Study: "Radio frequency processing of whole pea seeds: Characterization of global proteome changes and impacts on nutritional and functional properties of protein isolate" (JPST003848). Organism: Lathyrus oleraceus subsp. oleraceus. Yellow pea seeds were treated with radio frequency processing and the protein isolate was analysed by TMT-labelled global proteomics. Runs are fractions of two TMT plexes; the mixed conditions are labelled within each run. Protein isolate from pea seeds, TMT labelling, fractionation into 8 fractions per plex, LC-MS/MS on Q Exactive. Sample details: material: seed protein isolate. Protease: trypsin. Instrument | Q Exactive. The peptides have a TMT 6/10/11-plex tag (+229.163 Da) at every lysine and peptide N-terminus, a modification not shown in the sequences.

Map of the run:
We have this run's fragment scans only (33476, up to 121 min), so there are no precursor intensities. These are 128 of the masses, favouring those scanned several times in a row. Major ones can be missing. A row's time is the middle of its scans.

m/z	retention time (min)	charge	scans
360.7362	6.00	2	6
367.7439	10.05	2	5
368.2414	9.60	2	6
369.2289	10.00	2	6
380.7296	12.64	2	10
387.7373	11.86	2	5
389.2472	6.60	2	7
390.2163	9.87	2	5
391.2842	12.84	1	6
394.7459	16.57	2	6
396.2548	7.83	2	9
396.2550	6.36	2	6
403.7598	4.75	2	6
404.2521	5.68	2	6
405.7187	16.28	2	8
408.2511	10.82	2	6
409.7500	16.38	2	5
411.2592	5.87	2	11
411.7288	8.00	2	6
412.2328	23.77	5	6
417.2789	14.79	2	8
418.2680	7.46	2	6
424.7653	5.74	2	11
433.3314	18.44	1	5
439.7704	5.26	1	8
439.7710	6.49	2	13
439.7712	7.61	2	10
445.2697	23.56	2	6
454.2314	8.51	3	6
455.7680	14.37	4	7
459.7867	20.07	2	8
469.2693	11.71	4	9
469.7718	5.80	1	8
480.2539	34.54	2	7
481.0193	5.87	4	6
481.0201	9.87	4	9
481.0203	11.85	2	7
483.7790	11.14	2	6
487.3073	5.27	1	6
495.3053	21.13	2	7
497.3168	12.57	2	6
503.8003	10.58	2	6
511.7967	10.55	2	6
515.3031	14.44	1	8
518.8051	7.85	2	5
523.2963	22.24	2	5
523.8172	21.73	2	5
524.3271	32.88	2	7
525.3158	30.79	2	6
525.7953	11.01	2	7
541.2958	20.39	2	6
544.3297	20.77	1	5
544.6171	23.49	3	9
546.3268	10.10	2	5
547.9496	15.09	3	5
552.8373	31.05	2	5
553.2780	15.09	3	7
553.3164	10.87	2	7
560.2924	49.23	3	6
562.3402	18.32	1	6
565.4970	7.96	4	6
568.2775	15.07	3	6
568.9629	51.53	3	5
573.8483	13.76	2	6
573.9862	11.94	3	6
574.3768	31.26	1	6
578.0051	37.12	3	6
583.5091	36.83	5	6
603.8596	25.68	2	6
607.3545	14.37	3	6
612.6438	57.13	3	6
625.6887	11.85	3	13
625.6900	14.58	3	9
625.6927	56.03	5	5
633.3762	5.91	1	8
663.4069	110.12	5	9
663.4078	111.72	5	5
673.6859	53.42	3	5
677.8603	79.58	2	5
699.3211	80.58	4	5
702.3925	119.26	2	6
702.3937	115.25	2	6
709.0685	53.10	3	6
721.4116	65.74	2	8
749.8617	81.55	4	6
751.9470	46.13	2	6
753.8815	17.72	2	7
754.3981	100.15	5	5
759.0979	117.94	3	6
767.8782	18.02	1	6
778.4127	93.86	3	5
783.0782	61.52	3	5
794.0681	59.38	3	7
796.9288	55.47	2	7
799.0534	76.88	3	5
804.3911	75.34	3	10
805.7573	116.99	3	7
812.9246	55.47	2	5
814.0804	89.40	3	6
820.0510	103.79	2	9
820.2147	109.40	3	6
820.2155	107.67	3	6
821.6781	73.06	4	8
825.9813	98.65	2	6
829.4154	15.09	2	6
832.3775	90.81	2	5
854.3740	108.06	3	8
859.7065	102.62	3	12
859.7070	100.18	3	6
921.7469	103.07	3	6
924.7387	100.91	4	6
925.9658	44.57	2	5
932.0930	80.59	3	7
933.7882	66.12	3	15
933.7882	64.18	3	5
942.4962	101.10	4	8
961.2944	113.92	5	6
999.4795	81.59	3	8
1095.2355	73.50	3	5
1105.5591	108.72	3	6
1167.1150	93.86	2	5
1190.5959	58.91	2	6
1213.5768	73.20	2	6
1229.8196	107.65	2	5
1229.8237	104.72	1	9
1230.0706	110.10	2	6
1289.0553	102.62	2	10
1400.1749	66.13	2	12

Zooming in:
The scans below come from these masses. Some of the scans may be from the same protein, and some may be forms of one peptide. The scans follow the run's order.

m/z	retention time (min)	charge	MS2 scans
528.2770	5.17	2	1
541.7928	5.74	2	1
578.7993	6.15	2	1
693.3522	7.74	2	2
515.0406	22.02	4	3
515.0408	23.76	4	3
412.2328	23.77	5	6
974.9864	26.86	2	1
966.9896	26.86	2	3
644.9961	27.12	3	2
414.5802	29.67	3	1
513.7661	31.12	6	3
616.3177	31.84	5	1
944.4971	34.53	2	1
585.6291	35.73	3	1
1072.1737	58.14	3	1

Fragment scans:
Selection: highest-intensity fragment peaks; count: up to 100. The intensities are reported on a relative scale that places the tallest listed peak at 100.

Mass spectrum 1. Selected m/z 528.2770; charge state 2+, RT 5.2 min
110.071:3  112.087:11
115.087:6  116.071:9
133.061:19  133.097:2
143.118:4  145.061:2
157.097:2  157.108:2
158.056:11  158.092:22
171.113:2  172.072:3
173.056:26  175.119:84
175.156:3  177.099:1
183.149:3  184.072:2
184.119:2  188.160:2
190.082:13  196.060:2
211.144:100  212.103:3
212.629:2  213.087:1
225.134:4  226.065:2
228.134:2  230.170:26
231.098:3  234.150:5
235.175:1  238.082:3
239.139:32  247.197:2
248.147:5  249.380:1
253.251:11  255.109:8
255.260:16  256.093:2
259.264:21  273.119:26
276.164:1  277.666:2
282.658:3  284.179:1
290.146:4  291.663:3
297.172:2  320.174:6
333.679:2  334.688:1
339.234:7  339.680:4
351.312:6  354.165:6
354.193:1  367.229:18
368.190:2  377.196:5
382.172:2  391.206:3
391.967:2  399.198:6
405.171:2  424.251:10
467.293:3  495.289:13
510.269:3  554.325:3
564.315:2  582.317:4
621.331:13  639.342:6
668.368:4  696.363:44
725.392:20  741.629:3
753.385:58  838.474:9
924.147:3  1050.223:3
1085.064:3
Assignments: b7 at 753.385, b6 at 696.363, y2-NH3 at 173.056, int(GASG) at 273.119, tag ion at 230.170, a7 at 725.392, y1 at 133.061, b1 at 367.229, b3 at 495.289, y2 at 190.082, b5-H2O at 621.331, b2 at 424.251, a1 at 339.234, b5 at 639.342, b5^2 at 320.174, b7^2 at 377.196, b4 at 582.317, b6-H2O^2 at 339.680, a6 at 668.368, a3 at 467.293, a4 at 554.325, y2-H2O at 172.072, immonium H at 110.071, b7-H2O^2 at 368.190, b4-H2O at 564.315, int(GGI) at 228.134
Candidates, best first:
1. HGASGGGIGN (0.99)
Protein: Dehydrin (KIW84_011009, A0A9D4YMF5)

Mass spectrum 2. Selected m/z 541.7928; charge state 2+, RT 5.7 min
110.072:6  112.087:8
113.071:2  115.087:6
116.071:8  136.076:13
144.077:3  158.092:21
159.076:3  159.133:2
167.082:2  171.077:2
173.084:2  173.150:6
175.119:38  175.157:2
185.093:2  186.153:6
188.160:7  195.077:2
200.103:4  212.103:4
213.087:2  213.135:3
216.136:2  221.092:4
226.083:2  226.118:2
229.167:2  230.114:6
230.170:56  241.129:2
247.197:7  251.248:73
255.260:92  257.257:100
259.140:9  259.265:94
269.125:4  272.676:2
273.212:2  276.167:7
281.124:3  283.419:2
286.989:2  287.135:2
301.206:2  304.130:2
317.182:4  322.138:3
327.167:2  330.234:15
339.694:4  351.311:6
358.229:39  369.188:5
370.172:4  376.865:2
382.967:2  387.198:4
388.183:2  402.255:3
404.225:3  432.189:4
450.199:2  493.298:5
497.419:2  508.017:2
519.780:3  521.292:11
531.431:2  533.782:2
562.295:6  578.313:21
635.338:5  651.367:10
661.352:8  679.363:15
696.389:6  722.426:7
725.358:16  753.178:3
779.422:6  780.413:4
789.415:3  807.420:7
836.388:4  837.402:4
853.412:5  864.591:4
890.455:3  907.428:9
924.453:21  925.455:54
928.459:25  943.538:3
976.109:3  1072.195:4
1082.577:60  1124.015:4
Assignments: p at 1082.577, tag ion at 230.170, b1 at 358.229, y1 at 175.119, y1-NH3 at 158.092, b3 at 578.313, y6 at 725.358, a1 at 330.234, b4 at 679.363, immonium Y at 136.076, b2 at 521.292, a4 at 651.367, y2-NH3 at 259.140, b4-H2O at 661.352, immonium R-NH3 at 112.087, y2 at 276.167, b5 at 807.420, y5 at 562.295, a5 at 779.422, a2 at 493.298, y3-NH3 at 387.198, int(GTQ-H2O) at 269.125, b6-H2O at 890.455, b5-H2O at 789.415, y3 at 404.225, int(YGT) at 322.138, int(YGTQ) at 450.199, int(YGT-H2O) at 304.130, int(GTQT) at 388.183, int(GTQ) at 287.135
Candidates, best first:
1. QYGTQTR (0.99)
Protein: Dehydrin (KIW84_011009, A0A9D4YMF5)

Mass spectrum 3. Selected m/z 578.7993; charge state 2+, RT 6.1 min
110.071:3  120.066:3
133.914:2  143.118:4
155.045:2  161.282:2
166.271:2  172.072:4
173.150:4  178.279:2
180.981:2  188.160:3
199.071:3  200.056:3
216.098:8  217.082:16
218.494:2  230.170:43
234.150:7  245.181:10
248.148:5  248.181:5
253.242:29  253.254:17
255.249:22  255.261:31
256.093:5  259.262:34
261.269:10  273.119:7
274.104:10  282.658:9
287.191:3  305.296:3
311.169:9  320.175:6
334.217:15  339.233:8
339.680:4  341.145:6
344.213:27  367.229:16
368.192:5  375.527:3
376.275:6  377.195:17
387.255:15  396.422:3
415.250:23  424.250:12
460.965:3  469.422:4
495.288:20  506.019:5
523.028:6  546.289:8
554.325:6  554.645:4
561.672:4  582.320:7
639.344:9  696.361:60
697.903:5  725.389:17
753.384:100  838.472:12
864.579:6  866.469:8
Compared with scan 1, the neutral mass is about 101.04 Da heavier. Shared peaks include scan 1's b2, b3, b4, b5, b5^2, b6, b7 and b7^2.
Assignments: b7 at 753.384, b6 at 696.361, tag ion at 230.170, b3 at 495.288, a7 at 725.389, b7^2 at 377.195, y2-NH3 at 217.082, b1 at 367.229, b2 at 424.250, a8 at 838.472, y3-NH3 at 274.104, b5-H2O^2 at 311.169, b5 at 639.344, b8 at 866.469, y2-H2O at 216.098, a1 at 339.233, y3-H2O at 273.119, b4 at 582.320, b5^2 at 320.175, a4 at 554.325, b7-H2O^2 at 368.192, b6-H2O^2 at 339.680, int(GN) at 172.072, y1 at 120.066, immonium H at 110.071
Candidates, best first:
1. HGASGGGIGNT (0.99)
Protein: Dehydrin (KIW84_011009, A0A9D4YMF5)

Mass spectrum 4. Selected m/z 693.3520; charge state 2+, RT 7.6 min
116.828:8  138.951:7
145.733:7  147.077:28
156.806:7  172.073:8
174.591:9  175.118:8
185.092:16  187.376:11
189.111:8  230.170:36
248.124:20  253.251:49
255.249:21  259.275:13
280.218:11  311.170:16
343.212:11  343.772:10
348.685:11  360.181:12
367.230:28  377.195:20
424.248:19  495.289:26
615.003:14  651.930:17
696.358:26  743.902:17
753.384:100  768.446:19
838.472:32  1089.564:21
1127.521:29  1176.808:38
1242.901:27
Relative to scan 3, this peptide measures about 229.11 Da heavier. Recurring here: scan 3's b1, b2, b3, b6, b7 and b7^2.
Assignments: b7 at 753.384, tag ion at 230.170, b1 at 367.230, y1 at 147.077, b6 at 696.358, b3 at 495.289, b7^2 at 377.195, y2 at 248.124, b2 at 424.248, b6^2 at 348.685, int(GGG) at 172.073
Candidates, best first:
1. HGASGGGIGNTTQ (0.99)
Protein: Dehydrin (KIW84_011009, A0A9D4YMF5)

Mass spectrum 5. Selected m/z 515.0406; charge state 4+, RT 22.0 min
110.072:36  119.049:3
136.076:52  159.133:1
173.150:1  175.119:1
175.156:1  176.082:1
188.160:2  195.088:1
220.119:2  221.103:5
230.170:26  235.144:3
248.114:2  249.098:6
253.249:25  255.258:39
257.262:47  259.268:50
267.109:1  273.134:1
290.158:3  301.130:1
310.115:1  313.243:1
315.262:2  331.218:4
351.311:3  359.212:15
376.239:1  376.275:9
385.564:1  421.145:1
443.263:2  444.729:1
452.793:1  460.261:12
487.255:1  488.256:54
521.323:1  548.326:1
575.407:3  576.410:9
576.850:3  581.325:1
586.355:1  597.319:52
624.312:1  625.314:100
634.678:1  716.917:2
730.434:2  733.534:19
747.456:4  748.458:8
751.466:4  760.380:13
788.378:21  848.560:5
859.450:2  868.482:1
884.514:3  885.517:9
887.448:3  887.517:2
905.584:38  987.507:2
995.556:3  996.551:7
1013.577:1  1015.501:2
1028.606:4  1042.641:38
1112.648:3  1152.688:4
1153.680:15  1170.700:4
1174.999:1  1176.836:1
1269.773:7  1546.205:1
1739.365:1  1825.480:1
Assignments: b3 at 625.314, b2 at 488.256, immonium Y at 136.076, a3 at 597.319, y4 at 905.584, y5 at 1042.641, immonium H at 110.072, tag ion at 230.170, b4 at 788.378, y2 at 733.534, y6-NH3 at 1153.680, b1 at 359.212, a4 at 760.380, a2 at 460.261, y1 at 376.275, y7 at 1269.773, int(EH-H2O) at 249.098, y3 at 848.560, a1 at 331.218, y6 at 1170.700, y6-H2O at 1152.688, y6-H2O^2 at 576.850, b5 at 887.448, a5 at 859.450, y8^2 at 716.917, a6 at 987.507, b6 at 1015.501, int(EH) at 267.109, int(HG) at 195.088, int(HGD) at 310.115, int(HY-CO) at 273.134, int(HY) at 301.130
Candidates, best first:
1. EEHYVQHGDKK (0.99)
Protein: Dehydrin (KIW84_011009, A0A9D4YMF5)

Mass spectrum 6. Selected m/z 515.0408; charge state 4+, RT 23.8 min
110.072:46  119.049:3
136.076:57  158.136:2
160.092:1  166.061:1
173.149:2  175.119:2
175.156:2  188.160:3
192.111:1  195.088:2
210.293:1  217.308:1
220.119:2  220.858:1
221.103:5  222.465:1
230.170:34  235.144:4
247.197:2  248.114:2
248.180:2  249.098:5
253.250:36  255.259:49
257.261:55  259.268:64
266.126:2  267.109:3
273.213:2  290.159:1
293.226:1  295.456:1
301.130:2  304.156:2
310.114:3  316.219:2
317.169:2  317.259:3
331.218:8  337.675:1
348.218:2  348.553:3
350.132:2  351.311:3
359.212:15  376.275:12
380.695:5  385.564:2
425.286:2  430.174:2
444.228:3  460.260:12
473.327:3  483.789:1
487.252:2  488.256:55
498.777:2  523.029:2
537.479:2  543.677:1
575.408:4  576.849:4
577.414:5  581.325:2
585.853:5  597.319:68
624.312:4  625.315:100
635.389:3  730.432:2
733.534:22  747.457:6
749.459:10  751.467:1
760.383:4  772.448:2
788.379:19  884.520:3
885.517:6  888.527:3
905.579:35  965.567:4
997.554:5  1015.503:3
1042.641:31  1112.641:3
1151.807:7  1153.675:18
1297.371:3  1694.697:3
Same precursor as scan 5, but 2 min later. Recurring here: that scan's b2, b3, b4, b6, y1, y2, y4 and y5.
Assignments: b3 at 625.315, a3 at 597.319, immonium Y at 136.076, b2 at 488.256, immonium H at 110.072, y4 at 905.579, tag ion at 230.170, y5 at 1042.641, y2 at 733.534, b4 at 788.379, y6-NH3 at 1153.675, b1 at 359.212, a2 at 460.260, y1 at 376.275, a1 at 331.218, int(EH-H2O) at 249.098, y6^2 at 585.853, y6-H2O^2 at 576.849, a4 at 760.383, y7^2 at 635.389, b5^2 at 444.228, int(HGD) at 310.114, b6 at 1015.503, int(EH) at 267.109, y5^3 at 348.218, b3-H2O^2 at 304.156, int(EHY) at 430.174, int(QH) at 266.126, int(HG) at 195.088, int(HY) at 301.130
Candidates, best first:
1. EEHYVQHGDKK (0.99)
Protein: Dehydrin (KIW84_011009, A0A9D4YMF5)

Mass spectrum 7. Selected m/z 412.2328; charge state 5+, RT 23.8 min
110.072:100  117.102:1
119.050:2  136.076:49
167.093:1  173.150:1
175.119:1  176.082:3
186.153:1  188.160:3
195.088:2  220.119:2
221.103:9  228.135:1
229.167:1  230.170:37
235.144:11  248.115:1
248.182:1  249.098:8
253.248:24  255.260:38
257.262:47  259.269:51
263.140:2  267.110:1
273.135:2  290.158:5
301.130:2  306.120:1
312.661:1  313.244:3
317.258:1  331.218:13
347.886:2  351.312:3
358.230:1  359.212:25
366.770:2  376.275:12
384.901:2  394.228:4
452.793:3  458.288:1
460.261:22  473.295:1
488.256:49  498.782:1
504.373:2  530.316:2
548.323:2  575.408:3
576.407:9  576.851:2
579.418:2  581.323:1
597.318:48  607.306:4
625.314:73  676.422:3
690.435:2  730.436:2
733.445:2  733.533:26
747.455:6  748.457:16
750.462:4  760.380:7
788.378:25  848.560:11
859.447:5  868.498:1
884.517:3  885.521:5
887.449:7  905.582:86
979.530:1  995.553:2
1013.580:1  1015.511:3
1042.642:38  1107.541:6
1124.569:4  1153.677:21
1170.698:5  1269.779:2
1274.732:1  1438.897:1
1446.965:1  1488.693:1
The same neutral mass as scan 5, at another charge, but 2 min later. Recurring here: that scan's b6, y1, y2, y3, y4, y5, y6 and y7.
Assignments: immonium H at 110.072, y4 at 905.582, b3 at 625.314, b2 at 488.256, immonium Y at 136.076, a3 at 597.318, y5 at 1042.642, tag ion at 230.170, y2 at 733.533, b1 at 359.212, b4 at 788.378, a2 at 460.261, y6-NH3 at 1153.677, a1 at 331.218, y1 at 376.275, int(YV-CO) at 235.144, y3 at 848.560, int(EH-H2O) at 249.098, b5 at 887.449, a4 at 760.380, a5 at 859.447, y6 at 1170.698, b3-H2O at 607.306, b6 at 1015.511, y7 at 1269.779, int(HY-CO) at 273.135, int(YV) at 263.140, int(HY) at 301.130, int(HG) at 195.088, y6-H2O^2 at 576.851, int(GDK) at 530.316, int(EH) at 267.110, int(VQ) at 228.135, int(DK) at 473.295, int(HG-CO) at 167.093
Candidates, best first:
1. EEHYVQHGDKK (0.99)
Protein: Dehydrin (KIW84_011009, A0A9D4YMF5)

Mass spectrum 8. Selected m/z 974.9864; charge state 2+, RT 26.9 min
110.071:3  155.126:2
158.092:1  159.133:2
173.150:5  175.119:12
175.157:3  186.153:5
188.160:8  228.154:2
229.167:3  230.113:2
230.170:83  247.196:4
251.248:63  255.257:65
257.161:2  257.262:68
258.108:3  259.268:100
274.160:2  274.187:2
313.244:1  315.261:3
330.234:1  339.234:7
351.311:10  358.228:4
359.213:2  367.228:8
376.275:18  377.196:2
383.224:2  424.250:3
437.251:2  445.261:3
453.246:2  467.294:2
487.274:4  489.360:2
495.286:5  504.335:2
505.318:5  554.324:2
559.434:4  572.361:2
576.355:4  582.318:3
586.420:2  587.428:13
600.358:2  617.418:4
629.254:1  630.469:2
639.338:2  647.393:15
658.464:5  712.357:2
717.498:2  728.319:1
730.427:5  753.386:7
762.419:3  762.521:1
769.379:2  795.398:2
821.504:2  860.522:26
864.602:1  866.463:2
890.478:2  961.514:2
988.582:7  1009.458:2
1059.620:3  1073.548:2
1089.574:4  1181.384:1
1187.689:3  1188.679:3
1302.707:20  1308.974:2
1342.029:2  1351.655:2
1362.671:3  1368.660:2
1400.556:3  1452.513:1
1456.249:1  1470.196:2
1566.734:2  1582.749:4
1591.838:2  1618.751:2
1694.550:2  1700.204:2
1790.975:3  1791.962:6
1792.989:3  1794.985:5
Assignments: nothing assigned
Candidates, best first: no confident match

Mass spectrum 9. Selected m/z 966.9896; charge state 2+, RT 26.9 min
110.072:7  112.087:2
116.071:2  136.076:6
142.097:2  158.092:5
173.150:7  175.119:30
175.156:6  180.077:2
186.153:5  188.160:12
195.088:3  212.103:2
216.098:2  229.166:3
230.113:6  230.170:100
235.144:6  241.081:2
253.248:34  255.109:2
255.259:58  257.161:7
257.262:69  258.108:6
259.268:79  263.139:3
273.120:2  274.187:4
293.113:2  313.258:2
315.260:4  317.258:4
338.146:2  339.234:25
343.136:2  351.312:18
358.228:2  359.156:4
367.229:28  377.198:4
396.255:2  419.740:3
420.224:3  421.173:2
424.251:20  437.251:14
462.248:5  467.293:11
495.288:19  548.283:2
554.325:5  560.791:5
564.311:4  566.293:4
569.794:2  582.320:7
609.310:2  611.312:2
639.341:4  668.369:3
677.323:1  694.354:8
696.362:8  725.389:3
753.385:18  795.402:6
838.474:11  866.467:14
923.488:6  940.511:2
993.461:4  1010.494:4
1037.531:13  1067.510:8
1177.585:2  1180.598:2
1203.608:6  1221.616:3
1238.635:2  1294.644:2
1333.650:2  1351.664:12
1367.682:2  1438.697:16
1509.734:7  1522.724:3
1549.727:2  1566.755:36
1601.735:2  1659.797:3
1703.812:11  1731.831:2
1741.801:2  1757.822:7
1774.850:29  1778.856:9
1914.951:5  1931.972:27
Relative to scan 4, the neutral mass is about 547.28 Da heavier. The peaks in common include scan 4's b1, b2, b3, b6 and b7. Shifted by that mass: scan 4's y1 to 694.354 (y5 here), y2 to 795.402 (y6 here).
Assignments: tag ion at 230.170, y16 at 1566.755, y1 at 175.119, b1 at 367.229, a1 at 339.234, b2 at 424.251, b3 at 495.288, b7 at 753.385, y14 at 1438.697, y3 at 437.251, b8 at 866.467, b10 at 1037.531, y13 at 1351.664, a8 at 838.474, a3 at 467.293, y9 at 1067.510, y5 at 694.354, b6 at 696.362, immonium H at 110.072, b4 at 582.320, y2-NH3 at 257.161, y15 at 1509.734, immonium Y at 136.076, y6 at 795.402, b9 at 923.488, int(YV-CO) at 235.144, int(QE) at 258.108, int(TQ) at 230.113, b11-H2O^2 at 560.791, y1-NH3 at 158.092, a4 at 554.325, b9^2 at 462.248, y2 at 274.187, y4 at 566.293, y8 at 1010.494, int(TQE) at 359.156, b5 at 639.341, b4-H2O at 564.311, y8-NH3 at 993.461, y3-NH3 at 420.224, a7 at 725.389, a6 at 668.369, b12-H2O at 1221.616, int(YV) at 263.139, b15 at 1659.797, b11^2 at 569.794, int(GNT) at 273.120, immonium R-NH3 at 112.087, b12-H2O^2 at 611.312, int(QEY) at 421.173, y12 at 1294.644, y4-H2O at 548.283, int(EY) at 293.113, b13 at 1367.682, int(TQ-H2O) at 212.103, a2 at 396.255, y10 at 1180.598, int(NT) at 216.098, y13-H2O at 1333.650, y16-NH3 at 1549.727, int(GNT-H2O) at 255.109, y5-NH3 at 677.323
Candidates, best first:
1. HGASGGGIGNTTQEYVR (0.99)
Protein: Dehydrin (KIW84_011009, A0A9D4YMF5)

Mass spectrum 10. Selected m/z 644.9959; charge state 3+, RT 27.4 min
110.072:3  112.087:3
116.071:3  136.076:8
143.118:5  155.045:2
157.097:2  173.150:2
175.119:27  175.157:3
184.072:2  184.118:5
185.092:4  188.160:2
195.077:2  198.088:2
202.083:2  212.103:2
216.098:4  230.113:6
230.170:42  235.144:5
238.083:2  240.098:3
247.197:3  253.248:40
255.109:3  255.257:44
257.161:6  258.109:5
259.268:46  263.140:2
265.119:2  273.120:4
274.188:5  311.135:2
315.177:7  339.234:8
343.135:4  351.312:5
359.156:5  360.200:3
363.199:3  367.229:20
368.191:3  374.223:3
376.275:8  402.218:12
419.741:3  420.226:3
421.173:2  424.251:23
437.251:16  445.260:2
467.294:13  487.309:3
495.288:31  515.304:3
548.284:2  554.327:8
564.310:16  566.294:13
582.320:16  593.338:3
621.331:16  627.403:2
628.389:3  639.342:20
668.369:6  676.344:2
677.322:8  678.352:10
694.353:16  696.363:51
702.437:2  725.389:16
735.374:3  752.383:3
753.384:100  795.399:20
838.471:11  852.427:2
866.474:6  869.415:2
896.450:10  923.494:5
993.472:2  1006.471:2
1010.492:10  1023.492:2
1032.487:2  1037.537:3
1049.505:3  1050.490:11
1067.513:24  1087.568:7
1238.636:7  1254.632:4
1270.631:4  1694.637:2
The same neutral mass as scan 9, in a different charge state and at about the same time. Shared peaks include scan 9's y1, y2, y3, y4, y5, y6, y8 and y9.
Assignments: b7 at 753.384, b6 at 696.363, tag ion at 230.170, b3 at 495.288, y1 at 175.119, y9 at 1067.513, b2 at 424.251, b1 at 367.229, b5 at 639.342, y6 at 795.399, y3 at 437.251, b5-H2O at 621.331, b4 at 582.320, y5 at 694.353, a7 at 725.389, b4-H2O at 564.310, a3 at 467.294, y4 at 566.294, y9-NH3 at 1050.490, a8 at 838.471, b6-H2O at 678.352, y7 at 896.450, y8 at 1010.492, immonium Y at 136.076, y5-NH3 at 677.322, a1 at 339.234, a4 at 554.327, int(TQ) at 230.113, b8 at 866.474, a6 at 668.369, y2-NH3 at 257.161, int(QE) at 258.109, y2 at 274.188, b9 at 923.494, b1^2 at 184.118, int(YV-CO) at 235.144, int(TQE) at 359.156, int(GNT) at 273.120, int(NT) at 216.098, y3-NH3 at 420.226, immonium R-NH3 at 112.087, b7-H2O^2 at 368.191, immonium H at 110.072, b10 at 1037.537, int(QE-H2O) at 240.098, b7-H2O at 735.374, y9-H2O at 1049.505, int(GNT-H2O) at 255.109, int(QEY) at 421.173, int(NT-H2O) at 198.088, int(SGG) at 202.083, int(TQ-H2O) at 212.103, int(SGG-H2O) at 184.072, y8-NH3 at 993.472, int(YV) at 263.140, y4-H2O at 548.284
Candidates, best first:
1. HGASGGGIGNTTQEYVR (0.99)
Protein: Dehydrin (KIW84_011009, A0A9D4YMF5)

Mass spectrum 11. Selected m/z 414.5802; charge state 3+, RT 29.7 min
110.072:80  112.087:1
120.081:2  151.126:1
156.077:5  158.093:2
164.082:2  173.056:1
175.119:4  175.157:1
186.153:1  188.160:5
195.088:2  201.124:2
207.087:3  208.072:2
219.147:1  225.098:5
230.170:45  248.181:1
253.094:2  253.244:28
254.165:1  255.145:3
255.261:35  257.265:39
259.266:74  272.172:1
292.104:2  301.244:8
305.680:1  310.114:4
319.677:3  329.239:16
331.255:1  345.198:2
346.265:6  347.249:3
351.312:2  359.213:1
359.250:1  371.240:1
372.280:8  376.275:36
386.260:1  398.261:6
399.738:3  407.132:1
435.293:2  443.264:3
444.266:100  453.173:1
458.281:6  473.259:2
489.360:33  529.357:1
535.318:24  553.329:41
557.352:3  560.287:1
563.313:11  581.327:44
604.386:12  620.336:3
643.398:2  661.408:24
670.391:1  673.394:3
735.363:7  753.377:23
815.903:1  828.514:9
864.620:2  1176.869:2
Assignments: b2 at 444.266, immonium H at 110.072, tag ion at 230.170, b3 at 581.327, a3 at 553.329, y1 at 376.275, y2 at 489.360, y4 at 661.408, b5 at 753.377, b1 at 329.239, y3 at 604.386, b3-H2O at 563.313, a1 at 301.244, b5-H2O at 735.363, int(N(deam)H-CO) at 225.098, int(N(deam)HG) at 310.114, b4^2 at 319.677, y5^2 at 399.738, b4-H2O at 620.336, int(N(deam)H) at 253.094, int(HG) at 195.088, y4-H2O at 643.398, y1-NH3 at 359.250, int(GD) at 173.056
Candidates, best first:
1. VN(deam)HGDLK (0.99)
Protein: Dehydrin (KIW84_011009, A0A9D4YMF5)

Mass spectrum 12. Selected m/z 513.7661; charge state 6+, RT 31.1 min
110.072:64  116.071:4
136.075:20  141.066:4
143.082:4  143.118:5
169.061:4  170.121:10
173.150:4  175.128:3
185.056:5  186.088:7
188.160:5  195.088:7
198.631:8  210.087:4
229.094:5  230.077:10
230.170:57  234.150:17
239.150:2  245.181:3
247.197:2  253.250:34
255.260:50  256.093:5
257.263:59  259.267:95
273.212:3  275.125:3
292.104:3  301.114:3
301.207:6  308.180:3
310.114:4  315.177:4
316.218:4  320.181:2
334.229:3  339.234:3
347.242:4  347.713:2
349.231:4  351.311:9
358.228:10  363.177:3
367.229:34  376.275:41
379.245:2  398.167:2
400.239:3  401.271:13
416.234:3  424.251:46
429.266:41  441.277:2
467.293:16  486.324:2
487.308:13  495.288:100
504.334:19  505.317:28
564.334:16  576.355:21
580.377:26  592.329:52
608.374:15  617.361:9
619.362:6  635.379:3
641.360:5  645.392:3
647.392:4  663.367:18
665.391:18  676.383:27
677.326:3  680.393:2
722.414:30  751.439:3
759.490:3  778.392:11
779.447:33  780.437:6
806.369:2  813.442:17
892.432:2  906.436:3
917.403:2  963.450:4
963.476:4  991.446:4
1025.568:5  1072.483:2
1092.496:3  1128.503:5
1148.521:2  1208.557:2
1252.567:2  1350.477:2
Assignments: b3 at 495.288, immonium H at 110.072, tag ion at 230.170, b2 at 424.251, y1 at 376.275, b1 at 367.229, b6 at 722.414, y4 at 676.383, a4 at 580.377, immonium Y at 136.075, y2 at 504.334, b5 at 665.391, y5 at 813.442, a3 at 467.293, b4 at 608.374, y2-NH3 at 487.308, y3 at 619.362, int(HGD) at 310.114, int(GDQ) at 301.114, a1 at 339.234, y2-H2O at 486.324
Candidates, best first:
1. HGAIGGGIGSTGQEYVREEHHGDQK (0.99)
Protein: Dehydrin (KIW84_011009, A0A9D4YMF5)

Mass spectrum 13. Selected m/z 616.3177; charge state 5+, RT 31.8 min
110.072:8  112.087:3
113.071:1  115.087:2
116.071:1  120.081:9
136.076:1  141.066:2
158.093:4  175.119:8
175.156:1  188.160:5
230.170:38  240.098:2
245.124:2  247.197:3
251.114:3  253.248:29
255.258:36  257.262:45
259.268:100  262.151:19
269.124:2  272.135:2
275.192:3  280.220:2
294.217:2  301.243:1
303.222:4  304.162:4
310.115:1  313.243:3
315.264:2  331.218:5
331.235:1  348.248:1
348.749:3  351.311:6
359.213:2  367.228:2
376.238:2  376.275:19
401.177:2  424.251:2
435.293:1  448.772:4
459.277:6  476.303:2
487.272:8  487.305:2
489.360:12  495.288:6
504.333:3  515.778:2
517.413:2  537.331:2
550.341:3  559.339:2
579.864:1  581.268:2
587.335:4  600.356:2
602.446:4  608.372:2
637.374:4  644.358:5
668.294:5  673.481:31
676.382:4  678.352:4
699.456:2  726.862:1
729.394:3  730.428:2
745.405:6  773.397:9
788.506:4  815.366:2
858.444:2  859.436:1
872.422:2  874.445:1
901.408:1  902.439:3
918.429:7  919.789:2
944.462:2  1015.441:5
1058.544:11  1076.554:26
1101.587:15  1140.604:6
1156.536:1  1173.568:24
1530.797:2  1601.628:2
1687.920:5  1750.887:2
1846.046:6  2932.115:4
Same neutral mass as scan 12, in a different charge state. Shared peaks include scan 12's b1, b2, b3, b4, y1, y2 and y4.
Assignments: tag ion at 230.170, y1 at 376.275, immonium H at 110.072, b3 at 495.288, y4 at 676.382, immonium R-NH3 at 112.087, y2 at 504.333, b1 at 367.228, b2 at 424.251, b4 at 608.372, y2-NH3 at 487.305, immonium Y at 136.076
Candidates, best first:
1. HGAIGGGIGSTGQEYVREEHHGDQK (0.90)
Protein: Dehydrin (KIW84_011009, A0A9D4YMF5)
Further peaks fit a co-eluting peptide: TQQGEERDAIIK, charge 3, m/z 616.02; its peaks: b2 at 459.277, y2 at 489.360, b3 at 587.335, y3 at 602.446, b4 at 644.358, y4 at 673.481, b5 at 773.397, y5 at 788.506, b6 at 902.439, b7 at 1058.544, b8 at 1173.568

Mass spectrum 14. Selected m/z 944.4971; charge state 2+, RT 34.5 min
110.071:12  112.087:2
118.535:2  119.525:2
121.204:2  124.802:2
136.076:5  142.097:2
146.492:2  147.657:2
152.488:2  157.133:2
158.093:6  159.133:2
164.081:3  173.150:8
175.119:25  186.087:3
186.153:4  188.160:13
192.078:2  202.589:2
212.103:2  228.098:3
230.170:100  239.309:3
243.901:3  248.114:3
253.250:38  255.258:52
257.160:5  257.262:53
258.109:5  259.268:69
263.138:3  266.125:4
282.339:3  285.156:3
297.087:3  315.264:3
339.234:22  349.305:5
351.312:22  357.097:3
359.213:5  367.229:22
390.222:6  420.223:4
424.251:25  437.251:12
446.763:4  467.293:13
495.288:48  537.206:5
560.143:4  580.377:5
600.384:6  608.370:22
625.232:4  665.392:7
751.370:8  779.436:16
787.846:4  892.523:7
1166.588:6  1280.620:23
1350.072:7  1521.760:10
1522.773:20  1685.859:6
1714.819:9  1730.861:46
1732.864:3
Compared with scan 13, the neutral mass is about 1189.57 Da lighter. Recurring here: scan 13's b1, b2, b3 and b4.
Assignments: tag ion at 230.170, b3 at 495.288, y1 at 175.119, b2 at 424.251, y13 at 1280.620, a1 at 339.234, b4 at 608.370, b1 at 367.229, b7 at 779.436, a3 at 467.293, immonium H at 110.071, y3 at 437.251, y16 at 1521.760, y6 at 751.370, b5 at 665.392, b8 at 892.523, y11 at 1166.588, y1-NH3 at 158.093, immonium Y at 136.076, y2-NH3 at 257.160, a4 at 580.377, y3-NH3 at 420.223, b8^2 at 446.763, int(IGGG) at 285.156, immonium R-NH3 at 112.087
Candidates, best first:
1. HGAIGGGIGSTGQEYVR (0.99)
Protein: Dehydrin (KIW84_011009, A0A9D4YMF5)

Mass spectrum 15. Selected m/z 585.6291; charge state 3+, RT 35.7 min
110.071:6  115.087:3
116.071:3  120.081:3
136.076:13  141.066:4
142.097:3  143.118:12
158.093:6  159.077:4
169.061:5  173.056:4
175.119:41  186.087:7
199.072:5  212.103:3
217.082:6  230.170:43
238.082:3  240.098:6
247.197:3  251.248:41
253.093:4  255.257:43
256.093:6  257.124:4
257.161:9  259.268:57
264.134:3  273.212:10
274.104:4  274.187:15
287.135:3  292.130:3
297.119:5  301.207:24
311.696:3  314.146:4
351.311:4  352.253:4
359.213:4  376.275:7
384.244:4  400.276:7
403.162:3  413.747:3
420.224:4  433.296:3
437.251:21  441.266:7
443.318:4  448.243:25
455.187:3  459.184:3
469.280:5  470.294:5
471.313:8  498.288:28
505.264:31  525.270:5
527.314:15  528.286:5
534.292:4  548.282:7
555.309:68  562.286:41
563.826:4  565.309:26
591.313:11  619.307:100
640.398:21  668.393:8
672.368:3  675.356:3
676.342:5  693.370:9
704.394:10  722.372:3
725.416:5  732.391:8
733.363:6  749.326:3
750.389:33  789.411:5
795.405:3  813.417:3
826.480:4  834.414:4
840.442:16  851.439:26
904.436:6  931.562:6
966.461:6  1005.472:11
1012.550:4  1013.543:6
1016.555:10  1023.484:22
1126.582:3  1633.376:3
Assignments: b5 at 619.307, b5-CH4SO at 555.309, tag ion at 230.170, b4 at 562.286, y1 at 175.119, y6 at 750.389, b3 at 505.264, b4-CH4SO at 498.288, y7 at 851.439, y4 at 565.309, b2 at 448.243, b1 at 301.207, y9 at 1023.484, y3 at 437.251, b8-CH4SO at 840.442, y2 at 274.187, immonium Y at 136.076, a5 at 591.313, a1 at 273.212, a6 at 704.394, y5 at 693.370, y2-NH3 at 257.161, b6 at 732.391, b6-CH4SO at 668.393, y4-NH3 at 548.282, b3-CH4SO at 441.266, int(GQ) at 186.087, int(N(deam)T) at 217.082, int(GN(deam)T-H2O) at 256.093, y1-NH3 at 158.093, y8 at 966.461, y6-NH3 at 733.363, b8 at 904.436, b7-CH4SO at 725.416, b7 at 789.411, int(N(deam)T-H2O) at 199.072, y5-NH3 at 676.342, int(GQQ) at 314.146, int(QQ) at 257.124, b2-CH4SO at 384.244, int(TG) at 159.077, a4 at 534.292, y7-NH3 at 834.414, y3-NH3 at 420.224, int(GN(deam)T) at 274.104, int(TG-H2O) at 141.066, int(GN(deam)) at 173.056, int(TGQ) at 287.135, int(QY-CO) at 264.134, int(QY) at 292.130
Candidates, best first:
1. AM(ox)GGGIGN(deam)TGQQYVR (0.99)
Protein: Dehydrin (KIW84_011009, A0A9D4YMF5)

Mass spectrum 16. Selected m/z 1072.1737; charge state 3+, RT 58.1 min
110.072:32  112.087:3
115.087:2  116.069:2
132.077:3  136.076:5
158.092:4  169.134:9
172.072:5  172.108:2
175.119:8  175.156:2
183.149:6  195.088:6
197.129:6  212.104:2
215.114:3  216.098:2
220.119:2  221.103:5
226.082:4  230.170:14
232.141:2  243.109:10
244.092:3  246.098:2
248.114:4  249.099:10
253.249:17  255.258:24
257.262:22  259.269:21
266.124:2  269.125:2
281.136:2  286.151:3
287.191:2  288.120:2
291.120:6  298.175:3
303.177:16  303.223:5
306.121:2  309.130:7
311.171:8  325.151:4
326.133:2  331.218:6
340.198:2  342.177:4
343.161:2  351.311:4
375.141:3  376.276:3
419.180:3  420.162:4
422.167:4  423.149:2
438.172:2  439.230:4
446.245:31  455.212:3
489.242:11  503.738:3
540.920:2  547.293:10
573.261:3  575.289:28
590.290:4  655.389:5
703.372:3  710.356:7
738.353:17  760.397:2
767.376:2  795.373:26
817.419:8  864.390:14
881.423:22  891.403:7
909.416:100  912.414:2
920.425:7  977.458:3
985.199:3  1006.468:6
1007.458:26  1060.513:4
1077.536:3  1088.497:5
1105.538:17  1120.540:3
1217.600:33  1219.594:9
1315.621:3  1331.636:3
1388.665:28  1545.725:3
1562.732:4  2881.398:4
Assignments: nothing assigned
Candidates, best first: no confident match

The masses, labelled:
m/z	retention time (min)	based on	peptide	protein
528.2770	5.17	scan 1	HGASGGGIGN	Dehydrin (A0A9D4YMF5)
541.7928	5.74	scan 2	QYGTQTR	Dehydrin (A0A9D4YMF5)
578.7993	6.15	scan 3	HGASGGGIGNT	Dehydrin (A0A9D4YMF5)
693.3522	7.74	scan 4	HGASGGGIGNTTQ	Dehydrin (A0A9D4YMF5)
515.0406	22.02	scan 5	EEHYVQHGDKK	Dehydrin (A0A9D4YMF5)
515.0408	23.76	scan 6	EEHYVQHGDKK	Dehydrin (A0A9D4YMF5)
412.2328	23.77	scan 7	EEHYVQHGDKK	Dehydrin (A0A9D4YMF5)
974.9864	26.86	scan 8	unlabelled	-
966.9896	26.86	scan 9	HGASGGGIGNTTQEYVR	Dehydrin (A0A9D4YMF5)
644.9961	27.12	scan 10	HGASGGGIGNTTQEYVR	Dehydrin (A0A9D4YMF5)
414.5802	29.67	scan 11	VN(deam)HGDLK	Dehydrin (A0A9D4YMF5)
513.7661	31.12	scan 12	HGAIGGGIGSTGQEYVREEHHGDQK	Dehydrin (A0A9D4YMF5)
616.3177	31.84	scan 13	HGAIGGGIGSTGQEYVREEHHGDQK	Dehydrin (A0A9D4YMF5)
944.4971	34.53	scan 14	HGAIGGGIGSTGQEYVR	Dehydrin (A0A9D4YMF5)
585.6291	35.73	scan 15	AM(ox)GGGIGN(deam)TGQQYVR	Dehydrin (A0A9D4YMF5)
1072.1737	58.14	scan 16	unlabelled	-

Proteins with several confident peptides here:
- Scans 1, 2, 3, 4, 5, 6, 7, 9, 10, 11, 12, 13, 14 and 15: 10 peptides of Dehydrin (KIW84_011009, A0A9D4YMF5). These scans cover residues 7-13, 113-123, 209-240, 243-257 and 266-282 of its 324 residues.